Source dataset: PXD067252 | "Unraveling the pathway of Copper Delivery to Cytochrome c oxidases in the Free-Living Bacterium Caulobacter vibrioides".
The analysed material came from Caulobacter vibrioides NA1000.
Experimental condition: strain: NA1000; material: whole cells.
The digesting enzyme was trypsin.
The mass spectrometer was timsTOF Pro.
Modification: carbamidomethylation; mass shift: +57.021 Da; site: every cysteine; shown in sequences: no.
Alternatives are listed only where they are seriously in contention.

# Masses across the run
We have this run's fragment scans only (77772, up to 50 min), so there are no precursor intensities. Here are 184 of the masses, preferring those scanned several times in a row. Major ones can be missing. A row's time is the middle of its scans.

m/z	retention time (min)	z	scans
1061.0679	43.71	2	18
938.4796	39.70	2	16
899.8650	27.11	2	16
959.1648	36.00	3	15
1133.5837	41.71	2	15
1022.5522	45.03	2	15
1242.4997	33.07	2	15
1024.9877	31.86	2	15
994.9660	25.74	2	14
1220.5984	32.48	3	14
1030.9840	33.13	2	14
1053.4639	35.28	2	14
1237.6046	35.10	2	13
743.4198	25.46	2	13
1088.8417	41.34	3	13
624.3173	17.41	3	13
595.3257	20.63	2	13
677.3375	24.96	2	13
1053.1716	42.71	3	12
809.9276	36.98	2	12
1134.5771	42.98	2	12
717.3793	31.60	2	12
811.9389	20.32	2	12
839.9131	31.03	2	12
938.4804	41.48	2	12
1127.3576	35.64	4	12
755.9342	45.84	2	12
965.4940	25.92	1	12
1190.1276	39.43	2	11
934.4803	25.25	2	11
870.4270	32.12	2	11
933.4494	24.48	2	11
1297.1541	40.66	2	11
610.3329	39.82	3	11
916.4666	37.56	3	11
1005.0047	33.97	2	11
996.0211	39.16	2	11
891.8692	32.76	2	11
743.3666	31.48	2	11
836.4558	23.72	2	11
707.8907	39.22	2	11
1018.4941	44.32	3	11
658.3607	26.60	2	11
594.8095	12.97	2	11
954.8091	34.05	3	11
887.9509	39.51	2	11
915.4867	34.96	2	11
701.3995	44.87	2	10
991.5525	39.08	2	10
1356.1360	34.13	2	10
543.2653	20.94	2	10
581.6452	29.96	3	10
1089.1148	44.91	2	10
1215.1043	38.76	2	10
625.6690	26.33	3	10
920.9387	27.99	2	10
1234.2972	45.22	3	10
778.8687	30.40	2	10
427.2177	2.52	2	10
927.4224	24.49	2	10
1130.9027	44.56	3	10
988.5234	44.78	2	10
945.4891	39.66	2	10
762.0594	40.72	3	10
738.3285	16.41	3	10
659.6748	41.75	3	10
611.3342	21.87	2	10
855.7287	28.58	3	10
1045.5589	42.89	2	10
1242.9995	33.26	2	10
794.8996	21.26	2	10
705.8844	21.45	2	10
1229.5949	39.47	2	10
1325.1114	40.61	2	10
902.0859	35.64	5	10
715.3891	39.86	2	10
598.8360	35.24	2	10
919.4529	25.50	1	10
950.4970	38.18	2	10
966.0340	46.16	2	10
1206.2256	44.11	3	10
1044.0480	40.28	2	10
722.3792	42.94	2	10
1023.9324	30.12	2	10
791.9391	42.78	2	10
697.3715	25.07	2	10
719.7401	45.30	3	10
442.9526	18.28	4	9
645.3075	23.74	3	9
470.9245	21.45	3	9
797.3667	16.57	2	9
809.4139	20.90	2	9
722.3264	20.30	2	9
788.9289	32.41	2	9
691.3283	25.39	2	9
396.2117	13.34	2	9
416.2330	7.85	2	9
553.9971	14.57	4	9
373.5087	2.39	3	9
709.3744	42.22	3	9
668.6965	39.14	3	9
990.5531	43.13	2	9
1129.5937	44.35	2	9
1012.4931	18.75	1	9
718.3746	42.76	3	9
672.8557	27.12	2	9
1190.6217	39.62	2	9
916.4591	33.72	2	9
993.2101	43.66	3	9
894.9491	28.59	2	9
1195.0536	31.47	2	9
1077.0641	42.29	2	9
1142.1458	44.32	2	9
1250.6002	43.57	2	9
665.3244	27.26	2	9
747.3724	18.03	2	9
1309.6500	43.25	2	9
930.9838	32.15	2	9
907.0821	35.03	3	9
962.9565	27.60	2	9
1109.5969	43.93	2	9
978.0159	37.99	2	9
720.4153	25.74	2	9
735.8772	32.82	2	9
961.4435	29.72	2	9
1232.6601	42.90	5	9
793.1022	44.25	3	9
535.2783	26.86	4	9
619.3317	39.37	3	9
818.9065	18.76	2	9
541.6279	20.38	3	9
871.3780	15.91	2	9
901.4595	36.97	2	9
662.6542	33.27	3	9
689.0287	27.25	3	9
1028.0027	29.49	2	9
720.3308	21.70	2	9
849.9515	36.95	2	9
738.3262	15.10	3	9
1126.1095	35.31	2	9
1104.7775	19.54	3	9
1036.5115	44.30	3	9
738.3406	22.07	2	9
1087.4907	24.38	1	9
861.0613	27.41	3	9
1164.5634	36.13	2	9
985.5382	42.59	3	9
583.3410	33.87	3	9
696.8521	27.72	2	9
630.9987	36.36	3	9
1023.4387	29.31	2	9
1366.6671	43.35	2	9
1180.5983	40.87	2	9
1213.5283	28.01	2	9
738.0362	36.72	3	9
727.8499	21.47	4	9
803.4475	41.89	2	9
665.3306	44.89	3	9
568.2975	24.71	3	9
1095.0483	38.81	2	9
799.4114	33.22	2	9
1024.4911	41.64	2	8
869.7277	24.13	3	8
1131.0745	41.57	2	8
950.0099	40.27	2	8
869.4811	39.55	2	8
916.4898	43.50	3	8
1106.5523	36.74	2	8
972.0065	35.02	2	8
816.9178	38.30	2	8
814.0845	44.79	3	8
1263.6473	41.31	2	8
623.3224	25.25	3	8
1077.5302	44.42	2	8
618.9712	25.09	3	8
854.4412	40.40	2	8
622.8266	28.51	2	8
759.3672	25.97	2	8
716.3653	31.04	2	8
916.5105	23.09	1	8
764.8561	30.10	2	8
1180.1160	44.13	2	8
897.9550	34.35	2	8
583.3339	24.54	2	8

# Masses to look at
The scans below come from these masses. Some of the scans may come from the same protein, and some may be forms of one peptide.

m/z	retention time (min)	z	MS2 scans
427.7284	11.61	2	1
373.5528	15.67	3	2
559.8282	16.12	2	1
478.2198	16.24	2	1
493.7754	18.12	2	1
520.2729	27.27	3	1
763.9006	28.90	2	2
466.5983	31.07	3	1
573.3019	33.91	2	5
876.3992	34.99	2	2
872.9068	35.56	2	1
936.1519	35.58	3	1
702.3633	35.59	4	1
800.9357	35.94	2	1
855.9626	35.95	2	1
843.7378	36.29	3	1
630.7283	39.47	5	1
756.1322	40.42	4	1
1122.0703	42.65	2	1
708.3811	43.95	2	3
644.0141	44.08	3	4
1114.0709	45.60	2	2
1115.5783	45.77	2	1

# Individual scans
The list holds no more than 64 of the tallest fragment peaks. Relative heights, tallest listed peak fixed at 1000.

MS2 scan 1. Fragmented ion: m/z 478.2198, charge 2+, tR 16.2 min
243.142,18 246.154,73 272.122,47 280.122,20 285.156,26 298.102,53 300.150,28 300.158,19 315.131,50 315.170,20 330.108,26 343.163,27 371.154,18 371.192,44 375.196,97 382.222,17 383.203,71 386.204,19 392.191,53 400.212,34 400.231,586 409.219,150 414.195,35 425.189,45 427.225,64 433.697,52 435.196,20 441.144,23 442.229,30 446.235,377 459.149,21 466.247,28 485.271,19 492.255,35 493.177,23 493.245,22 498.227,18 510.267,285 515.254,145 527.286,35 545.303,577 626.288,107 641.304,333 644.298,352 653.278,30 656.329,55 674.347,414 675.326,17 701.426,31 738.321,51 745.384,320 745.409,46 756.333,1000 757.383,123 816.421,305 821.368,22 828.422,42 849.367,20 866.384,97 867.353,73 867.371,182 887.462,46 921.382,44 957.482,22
Top candidate: AQDMTYAR
Conf.: 99%
Protein: Tryptophan 2,3-dioxygenase (kynA, Q9A4E8)
Peak identities:
ion	m/z
y2	246.15
b3-NH3	298.10
b3	315.13
y3-NH3	392.19
y3	409.22
y7-H2O++	433.70
y4-H2O	492.26
y4-NH3	493.25
y4	510.27
y5	641.30
y6-H2O	738.32
y6	756.33
y7-H2O	866.38
y7-NH3	867.37

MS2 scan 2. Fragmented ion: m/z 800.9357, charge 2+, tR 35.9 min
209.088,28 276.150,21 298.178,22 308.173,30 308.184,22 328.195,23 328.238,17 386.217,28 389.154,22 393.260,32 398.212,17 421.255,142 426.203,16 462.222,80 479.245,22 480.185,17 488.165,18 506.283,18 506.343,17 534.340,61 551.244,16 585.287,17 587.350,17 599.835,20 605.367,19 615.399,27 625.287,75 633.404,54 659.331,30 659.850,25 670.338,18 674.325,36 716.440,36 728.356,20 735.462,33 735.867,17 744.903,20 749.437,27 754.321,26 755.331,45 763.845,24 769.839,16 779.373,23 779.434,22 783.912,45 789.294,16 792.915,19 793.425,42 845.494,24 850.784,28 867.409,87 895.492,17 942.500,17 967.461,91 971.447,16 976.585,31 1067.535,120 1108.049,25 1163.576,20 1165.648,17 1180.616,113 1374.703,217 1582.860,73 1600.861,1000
Top candidate: unassigned
Part of the spectrum fits: LLGHLVTLQYGEEK, 2+, precursor 800.44. Ions: b4 421.26, y4 462.22, b5 534.34, y5 625.29, b6 633.40

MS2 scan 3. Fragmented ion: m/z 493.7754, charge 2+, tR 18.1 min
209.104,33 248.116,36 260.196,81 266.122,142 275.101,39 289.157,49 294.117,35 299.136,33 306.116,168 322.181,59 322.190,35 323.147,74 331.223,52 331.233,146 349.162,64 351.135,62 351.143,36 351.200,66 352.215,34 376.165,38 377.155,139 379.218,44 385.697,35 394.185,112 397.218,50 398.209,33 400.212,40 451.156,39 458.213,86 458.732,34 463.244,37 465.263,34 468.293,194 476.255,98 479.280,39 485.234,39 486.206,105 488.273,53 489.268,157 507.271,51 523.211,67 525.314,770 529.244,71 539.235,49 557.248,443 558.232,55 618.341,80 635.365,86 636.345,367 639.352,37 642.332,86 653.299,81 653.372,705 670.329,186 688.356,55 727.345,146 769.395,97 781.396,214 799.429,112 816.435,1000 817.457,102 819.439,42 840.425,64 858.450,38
Top candidate: GIYQGHALK
Conf.: 99%
Protein: DUF3052 domain-containing protein (CCNA_02657, A0A0H3CB58)
Peak identities:
ion	m/z
internal HA	209.10
y2	260.20
internal HAL	322.19
internal QGH	323.15
y3	331.23
internal QGHA	394.19
y7-NH3++	400.21
y8++	465.26
y4	468.29
internal YQGH	486.21
y5	525.31
y6-NH3	636.35
y6	653.37
b7	727.35
y7	816.44

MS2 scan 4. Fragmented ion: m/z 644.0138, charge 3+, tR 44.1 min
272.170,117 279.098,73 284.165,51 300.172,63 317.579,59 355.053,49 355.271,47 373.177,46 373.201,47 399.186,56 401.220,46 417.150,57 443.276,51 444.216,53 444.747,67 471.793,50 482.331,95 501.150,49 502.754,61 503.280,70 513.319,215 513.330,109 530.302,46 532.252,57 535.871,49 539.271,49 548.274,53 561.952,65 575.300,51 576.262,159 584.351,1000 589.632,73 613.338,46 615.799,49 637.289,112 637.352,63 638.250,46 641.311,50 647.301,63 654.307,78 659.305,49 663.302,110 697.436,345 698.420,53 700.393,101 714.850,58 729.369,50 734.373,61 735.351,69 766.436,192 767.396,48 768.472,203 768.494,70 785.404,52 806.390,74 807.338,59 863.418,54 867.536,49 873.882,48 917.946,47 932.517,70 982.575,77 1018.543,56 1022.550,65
Top candidate: SALESPSLYDVAIAQLPR
Conf.: 90%
Protein: Tryptophan 2,3-dioxygenase (kynA, Q9A4E8)
Peak identities:
ion	m/z
y2	272.17
y5-NH3++	284.17
y4	513.32
internal PSLYD	576.26
y5	584.35
b7-H2O	654.31
y6	697.44
b8-H2O	767.40
y7	768.47
b8	785.40
y8	867.54
y9	982.58
Apparently also in the isolation window: IGVLVAVESTGDK, 2+, precursor 644.36. Ions: b5 482.33, y7 735.35, y8 806.39, y10 1018.54

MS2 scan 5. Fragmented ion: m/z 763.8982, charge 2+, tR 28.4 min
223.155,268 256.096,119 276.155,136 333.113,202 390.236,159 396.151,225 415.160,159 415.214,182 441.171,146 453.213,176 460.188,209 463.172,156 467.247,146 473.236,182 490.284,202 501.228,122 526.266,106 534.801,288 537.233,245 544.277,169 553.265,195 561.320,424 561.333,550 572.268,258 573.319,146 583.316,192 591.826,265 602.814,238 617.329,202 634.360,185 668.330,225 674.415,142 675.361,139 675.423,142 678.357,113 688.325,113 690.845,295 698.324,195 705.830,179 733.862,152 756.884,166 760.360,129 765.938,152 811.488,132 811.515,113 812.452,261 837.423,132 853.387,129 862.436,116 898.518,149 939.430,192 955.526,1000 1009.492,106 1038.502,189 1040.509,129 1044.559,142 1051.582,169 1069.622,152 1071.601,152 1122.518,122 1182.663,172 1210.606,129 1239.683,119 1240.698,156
Top candidate: ATDGNLGSHLATLEK
Conf.: 99%
Protein: MarR/EmrR-family transcriptional regulator (CCNA_00114, A0A0H3C604)
Peak identities:
ion	m/z
y2	276.16
b5-H2O	441.17
y4	490.28
y10++	534.80
a6	544.28
y5	561.32
b6	572.27
y11-NH3++	583.32
y11++	591.83
y6	674.42
b14++	690.85
b8-H2O	698.32
b9	853.39
y9	955.53
y10-NH3	1051.58
y11	1182.66
y12	1239.68

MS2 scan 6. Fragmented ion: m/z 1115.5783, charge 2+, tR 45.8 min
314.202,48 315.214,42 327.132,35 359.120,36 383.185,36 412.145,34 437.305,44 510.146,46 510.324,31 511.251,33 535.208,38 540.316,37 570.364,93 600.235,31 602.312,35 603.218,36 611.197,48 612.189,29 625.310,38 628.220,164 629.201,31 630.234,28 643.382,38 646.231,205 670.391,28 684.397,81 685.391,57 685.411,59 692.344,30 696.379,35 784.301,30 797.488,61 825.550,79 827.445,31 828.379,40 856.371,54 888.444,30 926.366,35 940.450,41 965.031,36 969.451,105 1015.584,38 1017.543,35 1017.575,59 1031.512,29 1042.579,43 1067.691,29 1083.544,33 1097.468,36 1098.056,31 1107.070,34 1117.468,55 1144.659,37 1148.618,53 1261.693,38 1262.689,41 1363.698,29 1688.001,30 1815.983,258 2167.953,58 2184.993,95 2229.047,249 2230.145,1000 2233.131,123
Top candidate: EGDQDTPIILMGYLNPVLNK
Conf.: 90%
Protein: Tryptophan synthase alpha chain (trpA, B8H661)
Peak identities:
ion	m/z
internal DQD	359.12
b4-H2O	412.15
y5	570.36
b6-H2O	628.22
b6-NH3	629.20
b6	646.23
y6	684.40
y7	797.49
a8	828.38
b8	856.37
y17++	965.03
b9	969.45
y9	1017.58
p-NH3++	1107.07
y10	1148.62
y11	1261.69
y11 isotope	1262.69
p	2230.15

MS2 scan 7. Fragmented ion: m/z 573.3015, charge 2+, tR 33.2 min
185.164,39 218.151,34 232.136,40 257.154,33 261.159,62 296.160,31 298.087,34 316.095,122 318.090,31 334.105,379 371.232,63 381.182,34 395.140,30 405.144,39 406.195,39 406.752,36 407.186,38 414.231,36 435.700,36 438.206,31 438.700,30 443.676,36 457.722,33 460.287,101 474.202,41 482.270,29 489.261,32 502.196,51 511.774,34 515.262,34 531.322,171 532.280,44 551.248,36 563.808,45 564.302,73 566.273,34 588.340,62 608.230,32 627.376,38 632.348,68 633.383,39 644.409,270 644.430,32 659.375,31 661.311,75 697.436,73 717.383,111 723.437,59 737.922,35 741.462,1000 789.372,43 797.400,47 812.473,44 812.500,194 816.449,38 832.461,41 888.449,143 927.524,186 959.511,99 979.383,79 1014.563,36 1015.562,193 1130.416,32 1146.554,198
Top candidate: MSDAPLAATLR
Conf.: 99%
Protein: Tyrosine recombinase XerC (xerC, A0A0H3C5N6)
Peak identities:
ion	m/z
b3-H2O	316.10
b3	334.11
y7++	371.23
b4	405.14
y8++	406.75
y4	460.29
a5	474.20
b5	502.20
y5	531.32
p-H2O++	564.30
y6-NH3	627.38
y6	644.41
y7	741.46
y8	812.50
y9	927.52
y10	1014.56

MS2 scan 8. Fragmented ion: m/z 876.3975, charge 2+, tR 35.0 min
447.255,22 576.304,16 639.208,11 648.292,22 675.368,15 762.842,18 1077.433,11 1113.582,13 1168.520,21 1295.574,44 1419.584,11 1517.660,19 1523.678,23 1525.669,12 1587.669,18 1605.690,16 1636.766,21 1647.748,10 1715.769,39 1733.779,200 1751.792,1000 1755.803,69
Top candidate: VDEATGELMFFN[Deamidated]YSK
Conf.: 45%
Alternatives: VDEATGELMFFNYSK selected as M+1 (5%)
Protein: Dioxygenase (CCNA_00815, A0A0H3C6L9), if the peptide is right
Peak identities, taking the likeliest candidate:
ion	m/z
b14-H2O	1587.67
b14	1605.69
p	1751.79

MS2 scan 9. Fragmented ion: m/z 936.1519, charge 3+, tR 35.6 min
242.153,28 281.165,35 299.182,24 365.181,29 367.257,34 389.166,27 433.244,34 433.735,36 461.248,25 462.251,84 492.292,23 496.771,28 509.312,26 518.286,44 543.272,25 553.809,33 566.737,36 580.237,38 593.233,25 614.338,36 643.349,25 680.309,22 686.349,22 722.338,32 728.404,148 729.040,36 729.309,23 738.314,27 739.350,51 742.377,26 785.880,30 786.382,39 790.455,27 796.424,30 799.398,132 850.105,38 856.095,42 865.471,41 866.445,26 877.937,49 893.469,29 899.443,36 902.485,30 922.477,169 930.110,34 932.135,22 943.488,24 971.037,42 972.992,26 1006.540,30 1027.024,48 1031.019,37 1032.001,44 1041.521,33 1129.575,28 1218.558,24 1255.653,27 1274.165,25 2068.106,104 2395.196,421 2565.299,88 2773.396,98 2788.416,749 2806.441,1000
Top candidate: QLGLPDDGAHVNANGGAIALGHPLGASGAR
Conf.: 90%
Protein: 3-oxoadipyl-CoA thiolase (CCNA_02490, A0A0H3C9X2)
Peak identities:
ion	m/z
b2	242.15
b3-H2O	281.17
y9++	433.24
y5	461.25
b5	509.31
y11++	518.29
b11-H2O++	543.27
y12++	553.81
internal PDDGAH	593.23
b7-NH3	722.34
y8	728.40
b7	739.35
b17-NH3++	785.88
b17-NH3++ isotope	786.38
y9	865.47
b19-NH3++	877.94
y20-NH3++	893.47
y10	922.48
b22-H2O++	1031.02
y28-H2O++	1274.17
y23	2068.11
y26	2395.20
y28	2565.30
p	2806.44

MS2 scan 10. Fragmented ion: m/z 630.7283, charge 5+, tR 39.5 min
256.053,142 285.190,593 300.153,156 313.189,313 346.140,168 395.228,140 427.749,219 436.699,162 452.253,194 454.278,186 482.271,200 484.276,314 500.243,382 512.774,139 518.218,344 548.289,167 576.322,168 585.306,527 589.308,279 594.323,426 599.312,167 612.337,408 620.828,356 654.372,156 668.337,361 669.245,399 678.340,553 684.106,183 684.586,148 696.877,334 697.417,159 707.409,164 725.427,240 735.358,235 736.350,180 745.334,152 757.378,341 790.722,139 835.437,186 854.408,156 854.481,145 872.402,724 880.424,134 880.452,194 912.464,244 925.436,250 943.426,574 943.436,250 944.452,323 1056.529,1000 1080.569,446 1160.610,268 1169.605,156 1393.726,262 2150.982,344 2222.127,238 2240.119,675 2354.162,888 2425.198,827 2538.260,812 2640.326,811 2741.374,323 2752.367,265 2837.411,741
Top candidate: AAGLPTTLADVRPEPFSADALIAHCGQDKK
Conf.: 90%
Protein: 3-dehydroquinate synthase (aroB, B8H332)
Peak identities:
ion	m/z
a4	285.19
b4	313.19
y7++	436.70
internal VRPE	482.27
internal PTTLA	484.28
y10++	585.31
b7-H2O	594.32
b7	612.34
y11++	620.83
y12++	678.34
b14++	696.88
b8-H2O	707.41
b8	725.43
y6	735.36
y14++	757.38
y7-H2O	854.41
y7	872.40
y24+++	880.45
y8-H2O	925.44
y8	943.44
y9	1056.53
y10	1169.61
y20-NH3	2222.13
y21	2354.16
y22	2425.20
y23	2538.26
y26	2837.41

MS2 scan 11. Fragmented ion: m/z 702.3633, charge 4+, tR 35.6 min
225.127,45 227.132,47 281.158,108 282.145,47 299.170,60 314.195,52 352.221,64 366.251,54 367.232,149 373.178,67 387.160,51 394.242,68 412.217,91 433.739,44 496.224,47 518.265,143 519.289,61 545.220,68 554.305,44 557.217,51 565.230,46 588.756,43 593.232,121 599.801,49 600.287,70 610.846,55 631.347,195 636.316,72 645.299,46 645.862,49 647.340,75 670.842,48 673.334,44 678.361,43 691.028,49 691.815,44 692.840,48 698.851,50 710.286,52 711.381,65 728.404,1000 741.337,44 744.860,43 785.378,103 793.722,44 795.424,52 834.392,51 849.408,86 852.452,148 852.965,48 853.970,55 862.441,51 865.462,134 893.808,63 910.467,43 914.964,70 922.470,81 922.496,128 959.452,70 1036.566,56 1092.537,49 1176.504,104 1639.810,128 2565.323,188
The same neutral mass as scan 9, in a different charge state and at about the same time. Shared peaks include scan 9's y8, y9 and y10.
Top candidate: QLGLPDDGAHVNANGGAIALGHPLGASGAR
Conf.: 90%
Protein: 3-oxoadipyl-CoA thiolase (CCNA_02490, A0A0H3C9X2)
Peak identities:
ion	m/z
b2-NH3	225.13
b3-H2O	281.16
b3-NH3	282.15
b3	299.17
y4-NH3	373.18
b4-H2O	394.24
y6	518.27
internal PDDGAH	593.23
b12-H2O++	600.29
y7	631.35
y14++	645.86
y21+++	647.34
b14-H2O++	692.84
y8-NH3	711.38
y8	728.40
b17-H2O++	785.38
y18++	795.42
b9-H2O	849.41
y19++	852.45
y9	865.46
y10	922.50

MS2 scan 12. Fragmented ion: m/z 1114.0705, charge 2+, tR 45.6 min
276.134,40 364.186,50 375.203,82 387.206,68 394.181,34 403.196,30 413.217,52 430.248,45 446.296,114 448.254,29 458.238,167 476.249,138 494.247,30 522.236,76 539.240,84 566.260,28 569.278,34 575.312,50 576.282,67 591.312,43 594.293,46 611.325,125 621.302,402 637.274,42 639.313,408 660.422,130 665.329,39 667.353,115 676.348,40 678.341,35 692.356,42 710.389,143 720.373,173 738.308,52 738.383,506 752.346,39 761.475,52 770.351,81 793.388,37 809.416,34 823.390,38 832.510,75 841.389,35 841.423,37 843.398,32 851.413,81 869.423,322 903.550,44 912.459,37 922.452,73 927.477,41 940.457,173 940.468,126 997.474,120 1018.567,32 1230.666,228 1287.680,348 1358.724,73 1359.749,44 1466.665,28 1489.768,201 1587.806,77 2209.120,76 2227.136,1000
Top candidate: AGFVTYVMAGDPDAATTLSVLK
Conf.: 95%
Protein: Tryptophan synthase alpha chain (trpA, B8H661)
Peak identities:
ion	m/z
b3	276.13
internal VTY	364.19
b4	375.20
internal YVM	394.18
y4	446.30
a5	448.25
b5-H2O	458.24
b5	476.25
b6-H2O	621.30
b6	639.31
y6	660.42
a7	710.39
b7-H2O	720.37
b7	738.38
y7	761.48
y8	832.51
a8	841.42
b8-H2O	851.41
b8	869.42
y9	903.55
a9	912.46
b9-H2O	922.45
b9	940.46
b10	997.47
y10	1018.57
y12	1230.67
y13	1287.68
y14	1358.72
b15	1466.67
y15	1489.77
p	2227.14

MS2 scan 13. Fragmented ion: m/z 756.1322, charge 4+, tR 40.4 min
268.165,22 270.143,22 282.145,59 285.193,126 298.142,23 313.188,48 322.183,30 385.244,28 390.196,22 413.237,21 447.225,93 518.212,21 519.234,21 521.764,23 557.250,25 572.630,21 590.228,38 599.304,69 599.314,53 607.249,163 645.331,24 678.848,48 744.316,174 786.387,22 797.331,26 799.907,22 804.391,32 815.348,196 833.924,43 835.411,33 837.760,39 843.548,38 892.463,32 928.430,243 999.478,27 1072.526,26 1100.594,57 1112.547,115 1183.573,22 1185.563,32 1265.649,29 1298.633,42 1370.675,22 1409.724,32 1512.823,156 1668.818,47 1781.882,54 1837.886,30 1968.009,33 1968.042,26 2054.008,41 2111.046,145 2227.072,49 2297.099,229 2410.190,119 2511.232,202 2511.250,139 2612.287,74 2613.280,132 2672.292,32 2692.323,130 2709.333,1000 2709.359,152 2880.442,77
Relative to scan 10, this peptide measures about 128.11 Da lighter. Shared peaks include scan 10's b4. Shifted by that mass: scan 10's y6 to 607.25 (y5 here), y8 to 815.35 (y7 here), y9 to 928.43 (y8 here), y22 to 2297.10 (y21 here), y23 to 2410.19 (y22 here).
Top candidate: AAGLPTTLADVRPEPFSADALIAHCGQDK
Conf.: 99%
Protein: 3-dehydroquinate synthase (aroB, B8H332)
Peak identities:
ion	m/z
internal GLP	268.17
a4	285.19
b4	313.19
y3	390.20
internal LPTT	413.24
y4	447.23
y5-NH3	590.23
internal PTTLAD	599.30
y5	607.25
y6	744.32
y7-H2O	797.33
y7	815.35
y23+++	837.76
y8	928.43
y10	1112.55
y12	1298.63
y17-H2O	1837.89
y19	2111.05
y21	2297.10
y22	2410.19
y23	2511.23
y24	2612.29
y24 isotope	2613.28
y25-NH3	2692.32
y25	2709.33

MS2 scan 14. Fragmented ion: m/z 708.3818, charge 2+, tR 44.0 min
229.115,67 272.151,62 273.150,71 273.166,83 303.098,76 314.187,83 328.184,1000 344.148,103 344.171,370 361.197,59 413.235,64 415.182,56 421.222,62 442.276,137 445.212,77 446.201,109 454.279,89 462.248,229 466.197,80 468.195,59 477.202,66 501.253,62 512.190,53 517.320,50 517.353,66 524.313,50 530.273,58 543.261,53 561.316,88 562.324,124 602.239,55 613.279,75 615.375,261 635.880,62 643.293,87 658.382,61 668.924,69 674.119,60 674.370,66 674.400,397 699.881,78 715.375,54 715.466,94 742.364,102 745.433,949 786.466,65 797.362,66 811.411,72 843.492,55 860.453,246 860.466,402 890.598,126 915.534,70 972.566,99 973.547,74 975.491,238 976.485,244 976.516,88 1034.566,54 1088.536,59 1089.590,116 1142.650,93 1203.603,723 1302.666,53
Top candidate: LVDLDDALVTWR
Conf.: 99%
Protein: Tryptophan 2,3-dioxygenase (kynA, Q9A4E8)
Peak identities:
ion	m/z
b3	328.18
internal DLD	344.15
y2-NH3	344.17
y2	361.20
internal LDDA	415.18
y3	462.25
y4	561.32
y5	674.40
b7	742.36
y6	745.43
y7	860.47
y8	975.49
y10	1203.60
y11	1302.67

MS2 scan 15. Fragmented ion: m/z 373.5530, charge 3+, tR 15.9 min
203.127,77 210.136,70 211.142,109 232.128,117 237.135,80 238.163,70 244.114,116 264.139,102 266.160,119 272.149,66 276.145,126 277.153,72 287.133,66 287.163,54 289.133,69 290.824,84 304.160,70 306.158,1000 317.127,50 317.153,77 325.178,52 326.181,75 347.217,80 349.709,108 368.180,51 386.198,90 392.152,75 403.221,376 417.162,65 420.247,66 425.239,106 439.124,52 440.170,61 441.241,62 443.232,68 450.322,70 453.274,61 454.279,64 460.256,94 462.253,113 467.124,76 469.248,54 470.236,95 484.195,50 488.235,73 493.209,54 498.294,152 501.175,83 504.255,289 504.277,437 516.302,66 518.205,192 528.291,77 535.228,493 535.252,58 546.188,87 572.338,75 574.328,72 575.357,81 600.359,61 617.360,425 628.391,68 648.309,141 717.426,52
Top candidate: HKHVLTVER
Conf.: 99%
Protein: Tryptophan 2,3-dioxygenase (kynA, Q9A4E8)
Peak identities:
ion	m/z
a2	238.16
b2	266.16
y2-NH3	287.13
y2	304.16
b6-H2O++	349.71
b3	403.22
y4	504.28
y5	617.36

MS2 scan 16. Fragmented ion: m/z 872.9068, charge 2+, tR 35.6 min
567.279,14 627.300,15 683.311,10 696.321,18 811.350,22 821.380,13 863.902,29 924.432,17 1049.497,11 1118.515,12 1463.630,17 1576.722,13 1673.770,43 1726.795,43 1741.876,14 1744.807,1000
Top candidate: none found

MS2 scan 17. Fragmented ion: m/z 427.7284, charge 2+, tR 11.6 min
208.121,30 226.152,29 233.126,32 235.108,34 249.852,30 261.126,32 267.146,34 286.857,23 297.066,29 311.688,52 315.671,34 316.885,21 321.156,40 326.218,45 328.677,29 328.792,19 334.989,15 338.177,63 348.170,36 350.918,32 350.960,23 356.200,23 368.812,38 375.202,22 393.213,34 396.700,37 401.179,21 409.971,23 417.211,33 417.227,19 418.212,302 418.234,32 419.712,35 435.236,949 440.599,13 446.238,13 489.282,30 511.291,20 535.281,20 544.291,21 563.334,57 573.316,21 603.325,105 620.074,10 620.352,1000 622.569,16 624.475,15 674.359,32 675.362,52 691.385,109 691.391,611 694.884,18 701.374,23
Top candidate: YAGKPYR
Conf.: 99%
Protein: Dioxygenase (CCNA_00815, A0A0H3C6L9)
Peak identities:
ion	m/z
b2	235.11
internal PY	261.13
y2-NH3	321.16
y3-H2O	417.23
y3-NH3	418.21
y3	435.24
internal GKPY	446.24
y4	563.33
y5-NH3	603.33
y5	620.35
y6-NH3	674.36
y6	691.39

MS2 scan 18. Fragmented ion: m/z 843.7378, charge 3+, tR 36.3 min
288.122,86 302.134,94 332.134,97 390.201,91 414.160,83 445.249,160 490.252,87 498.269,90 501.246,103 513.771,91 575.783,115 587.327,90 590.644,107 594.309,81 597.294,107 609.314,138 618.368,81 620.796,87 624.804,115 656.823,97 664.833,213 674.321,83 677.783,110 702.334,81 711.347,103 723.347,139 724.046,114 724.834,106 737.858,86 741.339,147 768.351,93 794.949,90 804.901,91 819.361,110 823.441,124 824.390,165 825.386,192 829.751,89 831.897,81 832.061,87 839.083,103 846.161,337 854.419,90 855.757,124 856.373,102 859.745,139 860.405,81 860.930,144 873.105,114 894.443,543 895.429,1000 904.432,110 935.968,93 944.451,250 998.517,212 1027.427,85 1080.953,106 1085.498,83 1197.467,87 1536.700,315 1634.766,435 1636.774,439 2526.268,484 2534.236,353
Top candidate: KLYGVDSMPETAENVATDYGVNR
Conf.: 90%
Protein: 3-oxoadipyl-CoA thiolase (CCNA_02490, A0A0H3C9X2)
Peak identities:
ion	m/z
internal ATD	288.12
internal VDS	302.13
y4	445.25
b13-H2O++	702.33
b13++	711.35
y6	723.35
b14++	768.35
y7	824.39
b8	894.44
y8	895.43
b15	1634.77

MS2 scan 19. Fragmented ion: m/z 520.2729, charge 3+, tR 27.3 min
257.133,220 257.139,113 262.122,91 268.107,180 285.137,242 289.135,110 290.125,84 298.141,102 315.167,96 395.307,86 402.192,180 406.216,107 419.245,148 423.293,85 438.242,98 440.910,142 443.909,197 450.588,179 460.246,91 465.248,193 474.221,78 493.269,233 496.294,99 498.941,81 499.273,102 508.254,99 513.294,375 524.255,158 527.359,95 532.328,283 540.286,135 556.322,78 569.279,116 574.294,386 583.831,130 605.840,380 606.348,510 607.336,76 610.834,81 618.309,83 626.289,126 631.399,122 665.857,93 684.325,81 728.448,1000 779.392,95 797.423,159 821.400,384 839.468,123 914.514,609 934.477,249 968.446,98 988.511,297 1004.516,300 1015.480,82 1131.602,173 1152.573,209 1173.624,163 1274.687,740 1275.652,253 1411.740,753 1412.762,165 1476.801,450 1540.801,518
Top candidate: FHTERPEALAM[Oxidation]LK
Conf.: 90%
Protein: Tryptophan 2,3-dioxygenase (kynA, Q9A4E8)
Peak identities:
ion	m/z
a2	257.14
b2	285.14
p-CH4SO+++	498.94
p-CH4SO+++ isotope	499.27
b8	968.45
b10	1152.57
y10	1173.62
y11	1274.69
y12	1411.74

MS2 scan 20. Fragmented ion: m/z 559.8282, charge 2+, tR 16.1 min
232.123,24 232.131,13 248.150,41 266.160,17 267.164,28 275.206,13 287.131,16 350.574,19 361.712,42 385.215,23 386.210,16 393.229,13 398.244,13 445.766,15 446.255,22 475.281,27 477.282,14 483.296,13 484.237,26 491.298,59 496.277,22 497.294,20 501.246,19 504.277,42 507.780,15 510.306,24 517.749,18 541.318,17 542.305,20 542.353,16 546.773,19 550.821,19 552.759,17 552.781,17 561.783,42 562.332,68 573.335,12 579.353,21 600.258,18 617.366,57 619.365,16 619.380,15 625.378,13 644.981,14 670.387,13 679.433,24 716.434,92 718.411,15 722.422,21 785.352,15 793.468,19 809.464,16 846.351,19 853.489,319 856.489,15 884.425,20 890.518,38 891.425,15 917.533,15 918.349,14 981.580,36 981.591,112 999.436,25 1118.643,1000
The same neutral mass as scan 15, at another charge and at about the same time. The peaks in common include that scan's b2, y4 and y5.
Top candidate: HKHVLTVER
Conf.: 99%
Protein: Tryptophan 2,3-dioxygenase (kynA, Q9A4E8)
Peak identities:
ion	m/z
b2-H2O	248.15
b2	266.16
y2-NH3	287.13
b3-H2O	385.22
y3-NH3	386.21
y8++	491.30
y4	504.28
p-H2O++	550.82
y5	617.37
b6	716.43
y7	853.49
y8	981.58
p	1118.64

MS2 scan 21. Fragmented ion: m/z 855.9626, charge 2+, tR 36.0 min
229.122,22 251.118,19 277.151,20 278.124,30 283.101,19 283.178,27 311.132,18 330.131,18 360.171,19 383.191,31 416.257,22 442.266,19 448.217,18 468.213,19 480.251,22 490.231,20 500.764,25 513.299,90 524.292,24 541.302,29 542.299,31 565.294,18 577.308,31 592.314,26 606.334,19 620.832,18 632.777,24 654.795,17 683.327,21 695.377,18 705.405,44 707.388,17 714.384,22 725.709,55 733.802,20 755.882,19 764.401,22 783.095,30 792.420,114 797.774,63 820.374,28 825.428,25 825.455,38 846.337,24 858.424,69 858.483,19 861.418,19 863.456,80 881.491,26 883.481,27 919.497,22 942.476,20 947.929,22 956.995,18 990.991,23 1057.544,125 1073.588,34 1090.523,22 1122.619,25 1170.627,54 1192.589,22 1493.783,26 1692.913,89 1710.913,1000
Top candidate: AIQDLLGHASLSTTQR
Conf.: 90%
Protein: Tyrosine recombinase XerC (xerC, A0A0H3C5N6)
Peak identities:
ion	m/z
y9++	500.76
b5	541.30
y11-NH3++	577.31
y5	592.31
y7	792.42
y8	863.46
b9	919.50
y10	1057.54
y11	1170.63
p	1710.91

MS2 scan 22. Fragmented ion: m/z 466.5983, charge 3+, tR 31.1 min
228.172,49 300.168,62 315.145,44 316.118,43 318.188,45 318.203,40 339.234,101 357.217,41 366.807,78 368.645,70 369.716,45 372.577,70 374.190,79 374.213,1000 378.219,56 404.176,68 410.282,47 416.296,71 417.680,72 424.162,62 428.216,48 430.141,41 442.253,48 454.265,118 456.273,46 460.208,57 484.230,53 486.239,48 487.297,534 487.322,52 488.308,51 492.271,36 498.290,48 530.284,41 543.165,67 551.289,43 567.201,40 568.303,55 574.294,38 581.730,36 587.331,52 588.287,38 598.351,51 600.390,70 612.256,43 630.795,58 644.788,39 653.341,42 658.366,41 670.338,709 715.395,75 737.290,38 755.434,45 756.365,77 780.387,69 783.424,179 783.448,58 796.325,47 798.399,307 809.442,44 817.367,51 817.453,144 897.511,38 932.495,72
Top candidate: GAPLKDTDILGAAR
Conf.: 90%
Protein: DUF3052 domain-containing protein (CCNA_02657, A0A0H3CB58)
Peak identities:
ion	m/z
y3-NH3	300.17
y4	374.21
internal PLKD	454.27
y5	487.30
y10++	530.28
b12-NH3++	568.30
y6	600.39
internal PLKDTD	670.34
b8-H2O	780.39
b8	798.40

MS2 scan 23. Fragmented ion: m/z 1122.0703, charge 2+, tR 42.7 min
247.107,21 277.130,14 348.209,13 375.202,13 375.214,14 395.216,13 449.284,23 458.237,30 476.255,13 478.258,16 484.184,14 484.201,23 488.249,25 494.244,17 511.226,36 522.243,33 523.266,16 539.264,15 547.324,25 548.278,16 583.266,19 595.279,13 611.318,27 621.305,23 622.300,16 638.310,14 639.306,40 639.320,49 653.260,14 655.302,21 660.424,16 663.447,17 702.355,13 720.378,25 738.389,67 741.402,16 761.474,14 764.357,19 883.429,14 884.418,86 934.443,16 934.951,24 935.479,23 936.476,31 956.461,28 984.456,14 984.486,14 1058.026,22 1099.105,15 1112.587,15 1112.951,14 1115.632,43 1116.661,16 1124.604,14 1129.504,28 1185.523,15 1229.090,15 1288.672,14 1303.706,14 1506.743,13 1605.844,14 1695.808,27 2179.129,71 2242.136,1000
Compared with scan 12, the neutral mass is about 16.00 Da heavier. Recurring here: that scan's b4, b5, b6, b7, y6 and y7. Shifted by that mass: scan 12's b9 to 956.46.
Top candidate: AGFVTYVM[Oxidation]AGDPDAATTLSVLK
Conf.: 90%
Protein: Tryptophan synthase alpha chain (trpA, B8H661)
Peak identities:
ion	m/z
b4	375.20
b5-H2O	458.24
b5	476.26
a6	611.32
b6-H2O	621.31
b6	639.32
y6	660.42
b7-H2O	720.38
b7	738.39
y7	761.47
y18++	934.95
b9	956.46
y19++	984.49
y20++	1058.03
y11	1115.63

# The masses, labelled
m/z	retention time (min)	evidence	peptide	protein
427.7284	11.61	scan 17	YAGKPYR	Dioxygenase (A0A0H3C6L9)
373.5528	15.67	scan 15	HKHVLTVER	kynA
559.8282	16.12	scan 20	HKHVLTVER	kynA
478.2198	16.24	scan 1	AQDMTYAR	kynA
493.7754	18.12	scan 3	GIYQGHALK	DUF3052 domain-containing protein (A0A0H3CB58)
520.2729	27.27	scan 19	FHTERPEALAM[Oxidation]LK	kynA
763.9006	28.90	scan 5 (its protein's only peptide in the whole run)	ATDGNLGSHLATLEK	MarR/EmrR-family transcriptional regulator (A0A0H3C604) (rests on one peptide)
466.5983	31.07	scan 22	GAPLKDTDILGAAR	DUF3052 domain-containing protein (A0A0H3CB58)
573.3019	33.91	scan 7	MSDAPLAATLR	xerC
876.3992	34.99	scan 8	VDEATGELMFFN[Deamidated]YSK (only a guess)	Dioxygenase (A0A0H3C6L9), if the peptide is right
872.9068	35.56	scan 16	not assigned	-
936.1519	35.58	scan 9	QLGLPDDGAHVNANGGAIALGHPLGASGAR	3-oxoadipyl-CoA thiolase (A0A0H3C9X2)
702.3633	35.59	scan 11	QLGLPDDGAHVNANGGAIALGHPLGASGAR	3-oxoadipyl-CoA thiolase (A0A0H3C9X2)
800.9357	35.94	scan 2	not assigned	-
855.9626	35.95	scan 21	AIQDLLGHASLSTTQR	xerC
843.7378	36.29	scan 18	KLYGVDSMPETAENVATDYGVNR	3-oxoadipyl-CoA thiolase (A0A0H3C9X2)
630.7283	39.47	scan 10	AAGLPTTLADVRPEPFSADALIAHCGQDKK	aroB
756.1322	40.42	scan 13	AAGLPTTLADVRPEPFSADALIAHCGQDK	aroB
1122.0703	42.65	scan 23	AGFVTYVM[Oxidation]AGDPDAATTLSVLK	trpA
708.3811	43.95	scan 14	LVDLDDALVTWR	kynA
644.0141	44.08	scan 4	SALESPSLYDVAIAQLPR	kynA
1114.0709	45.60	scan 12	AGFVTYVMAGDPDAATTLSVLK	trpA
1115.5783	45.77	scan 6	EGDQDTPIILMGYLNPVLNK	trpA

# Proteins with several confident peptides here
- Scans 1, 4, 14, 15, 19 and 20: 5 peptides of Tryptophan 2,3-dioxygenase (kynA, Q9A4E8). These scans cover residues 2-9, 129-159 and 207-227 of its 263 residues.
- Scans 3 and 22: 2 peptides of DUF3052 domain-containing protein (CCNA_02657, A0A0H3CB58). These scans cover residues 36-44 and 158-171 of its 198 residues.
- Scans 6, 12 and 23: 2 peptides of Tryptophan synthase alpha chain (trpA, B8H661). These scans cover residues 19-40 and 92-111 of its 275 residues.
- Scans 7 and 21: 2 peptides of Tyrosine recombinase XerC (xerC, A0A0H3C5N6). These scans cover residues 168-178 and 269-284 of its 304 residues.
- Scans 9, 11 and 18: 2 peptides of 3-oxoadipyl-CoA thiolase (CCNA_02490, A0A0H3C9X2). These scans cover residues 156-178 and 334-363 of its 399 residues.
- Scans 10 and 13: 2 peptides of 3-dehydroquinate synthase (aroB, B8H332). These scans cover residues 303-332 of its 370 residues.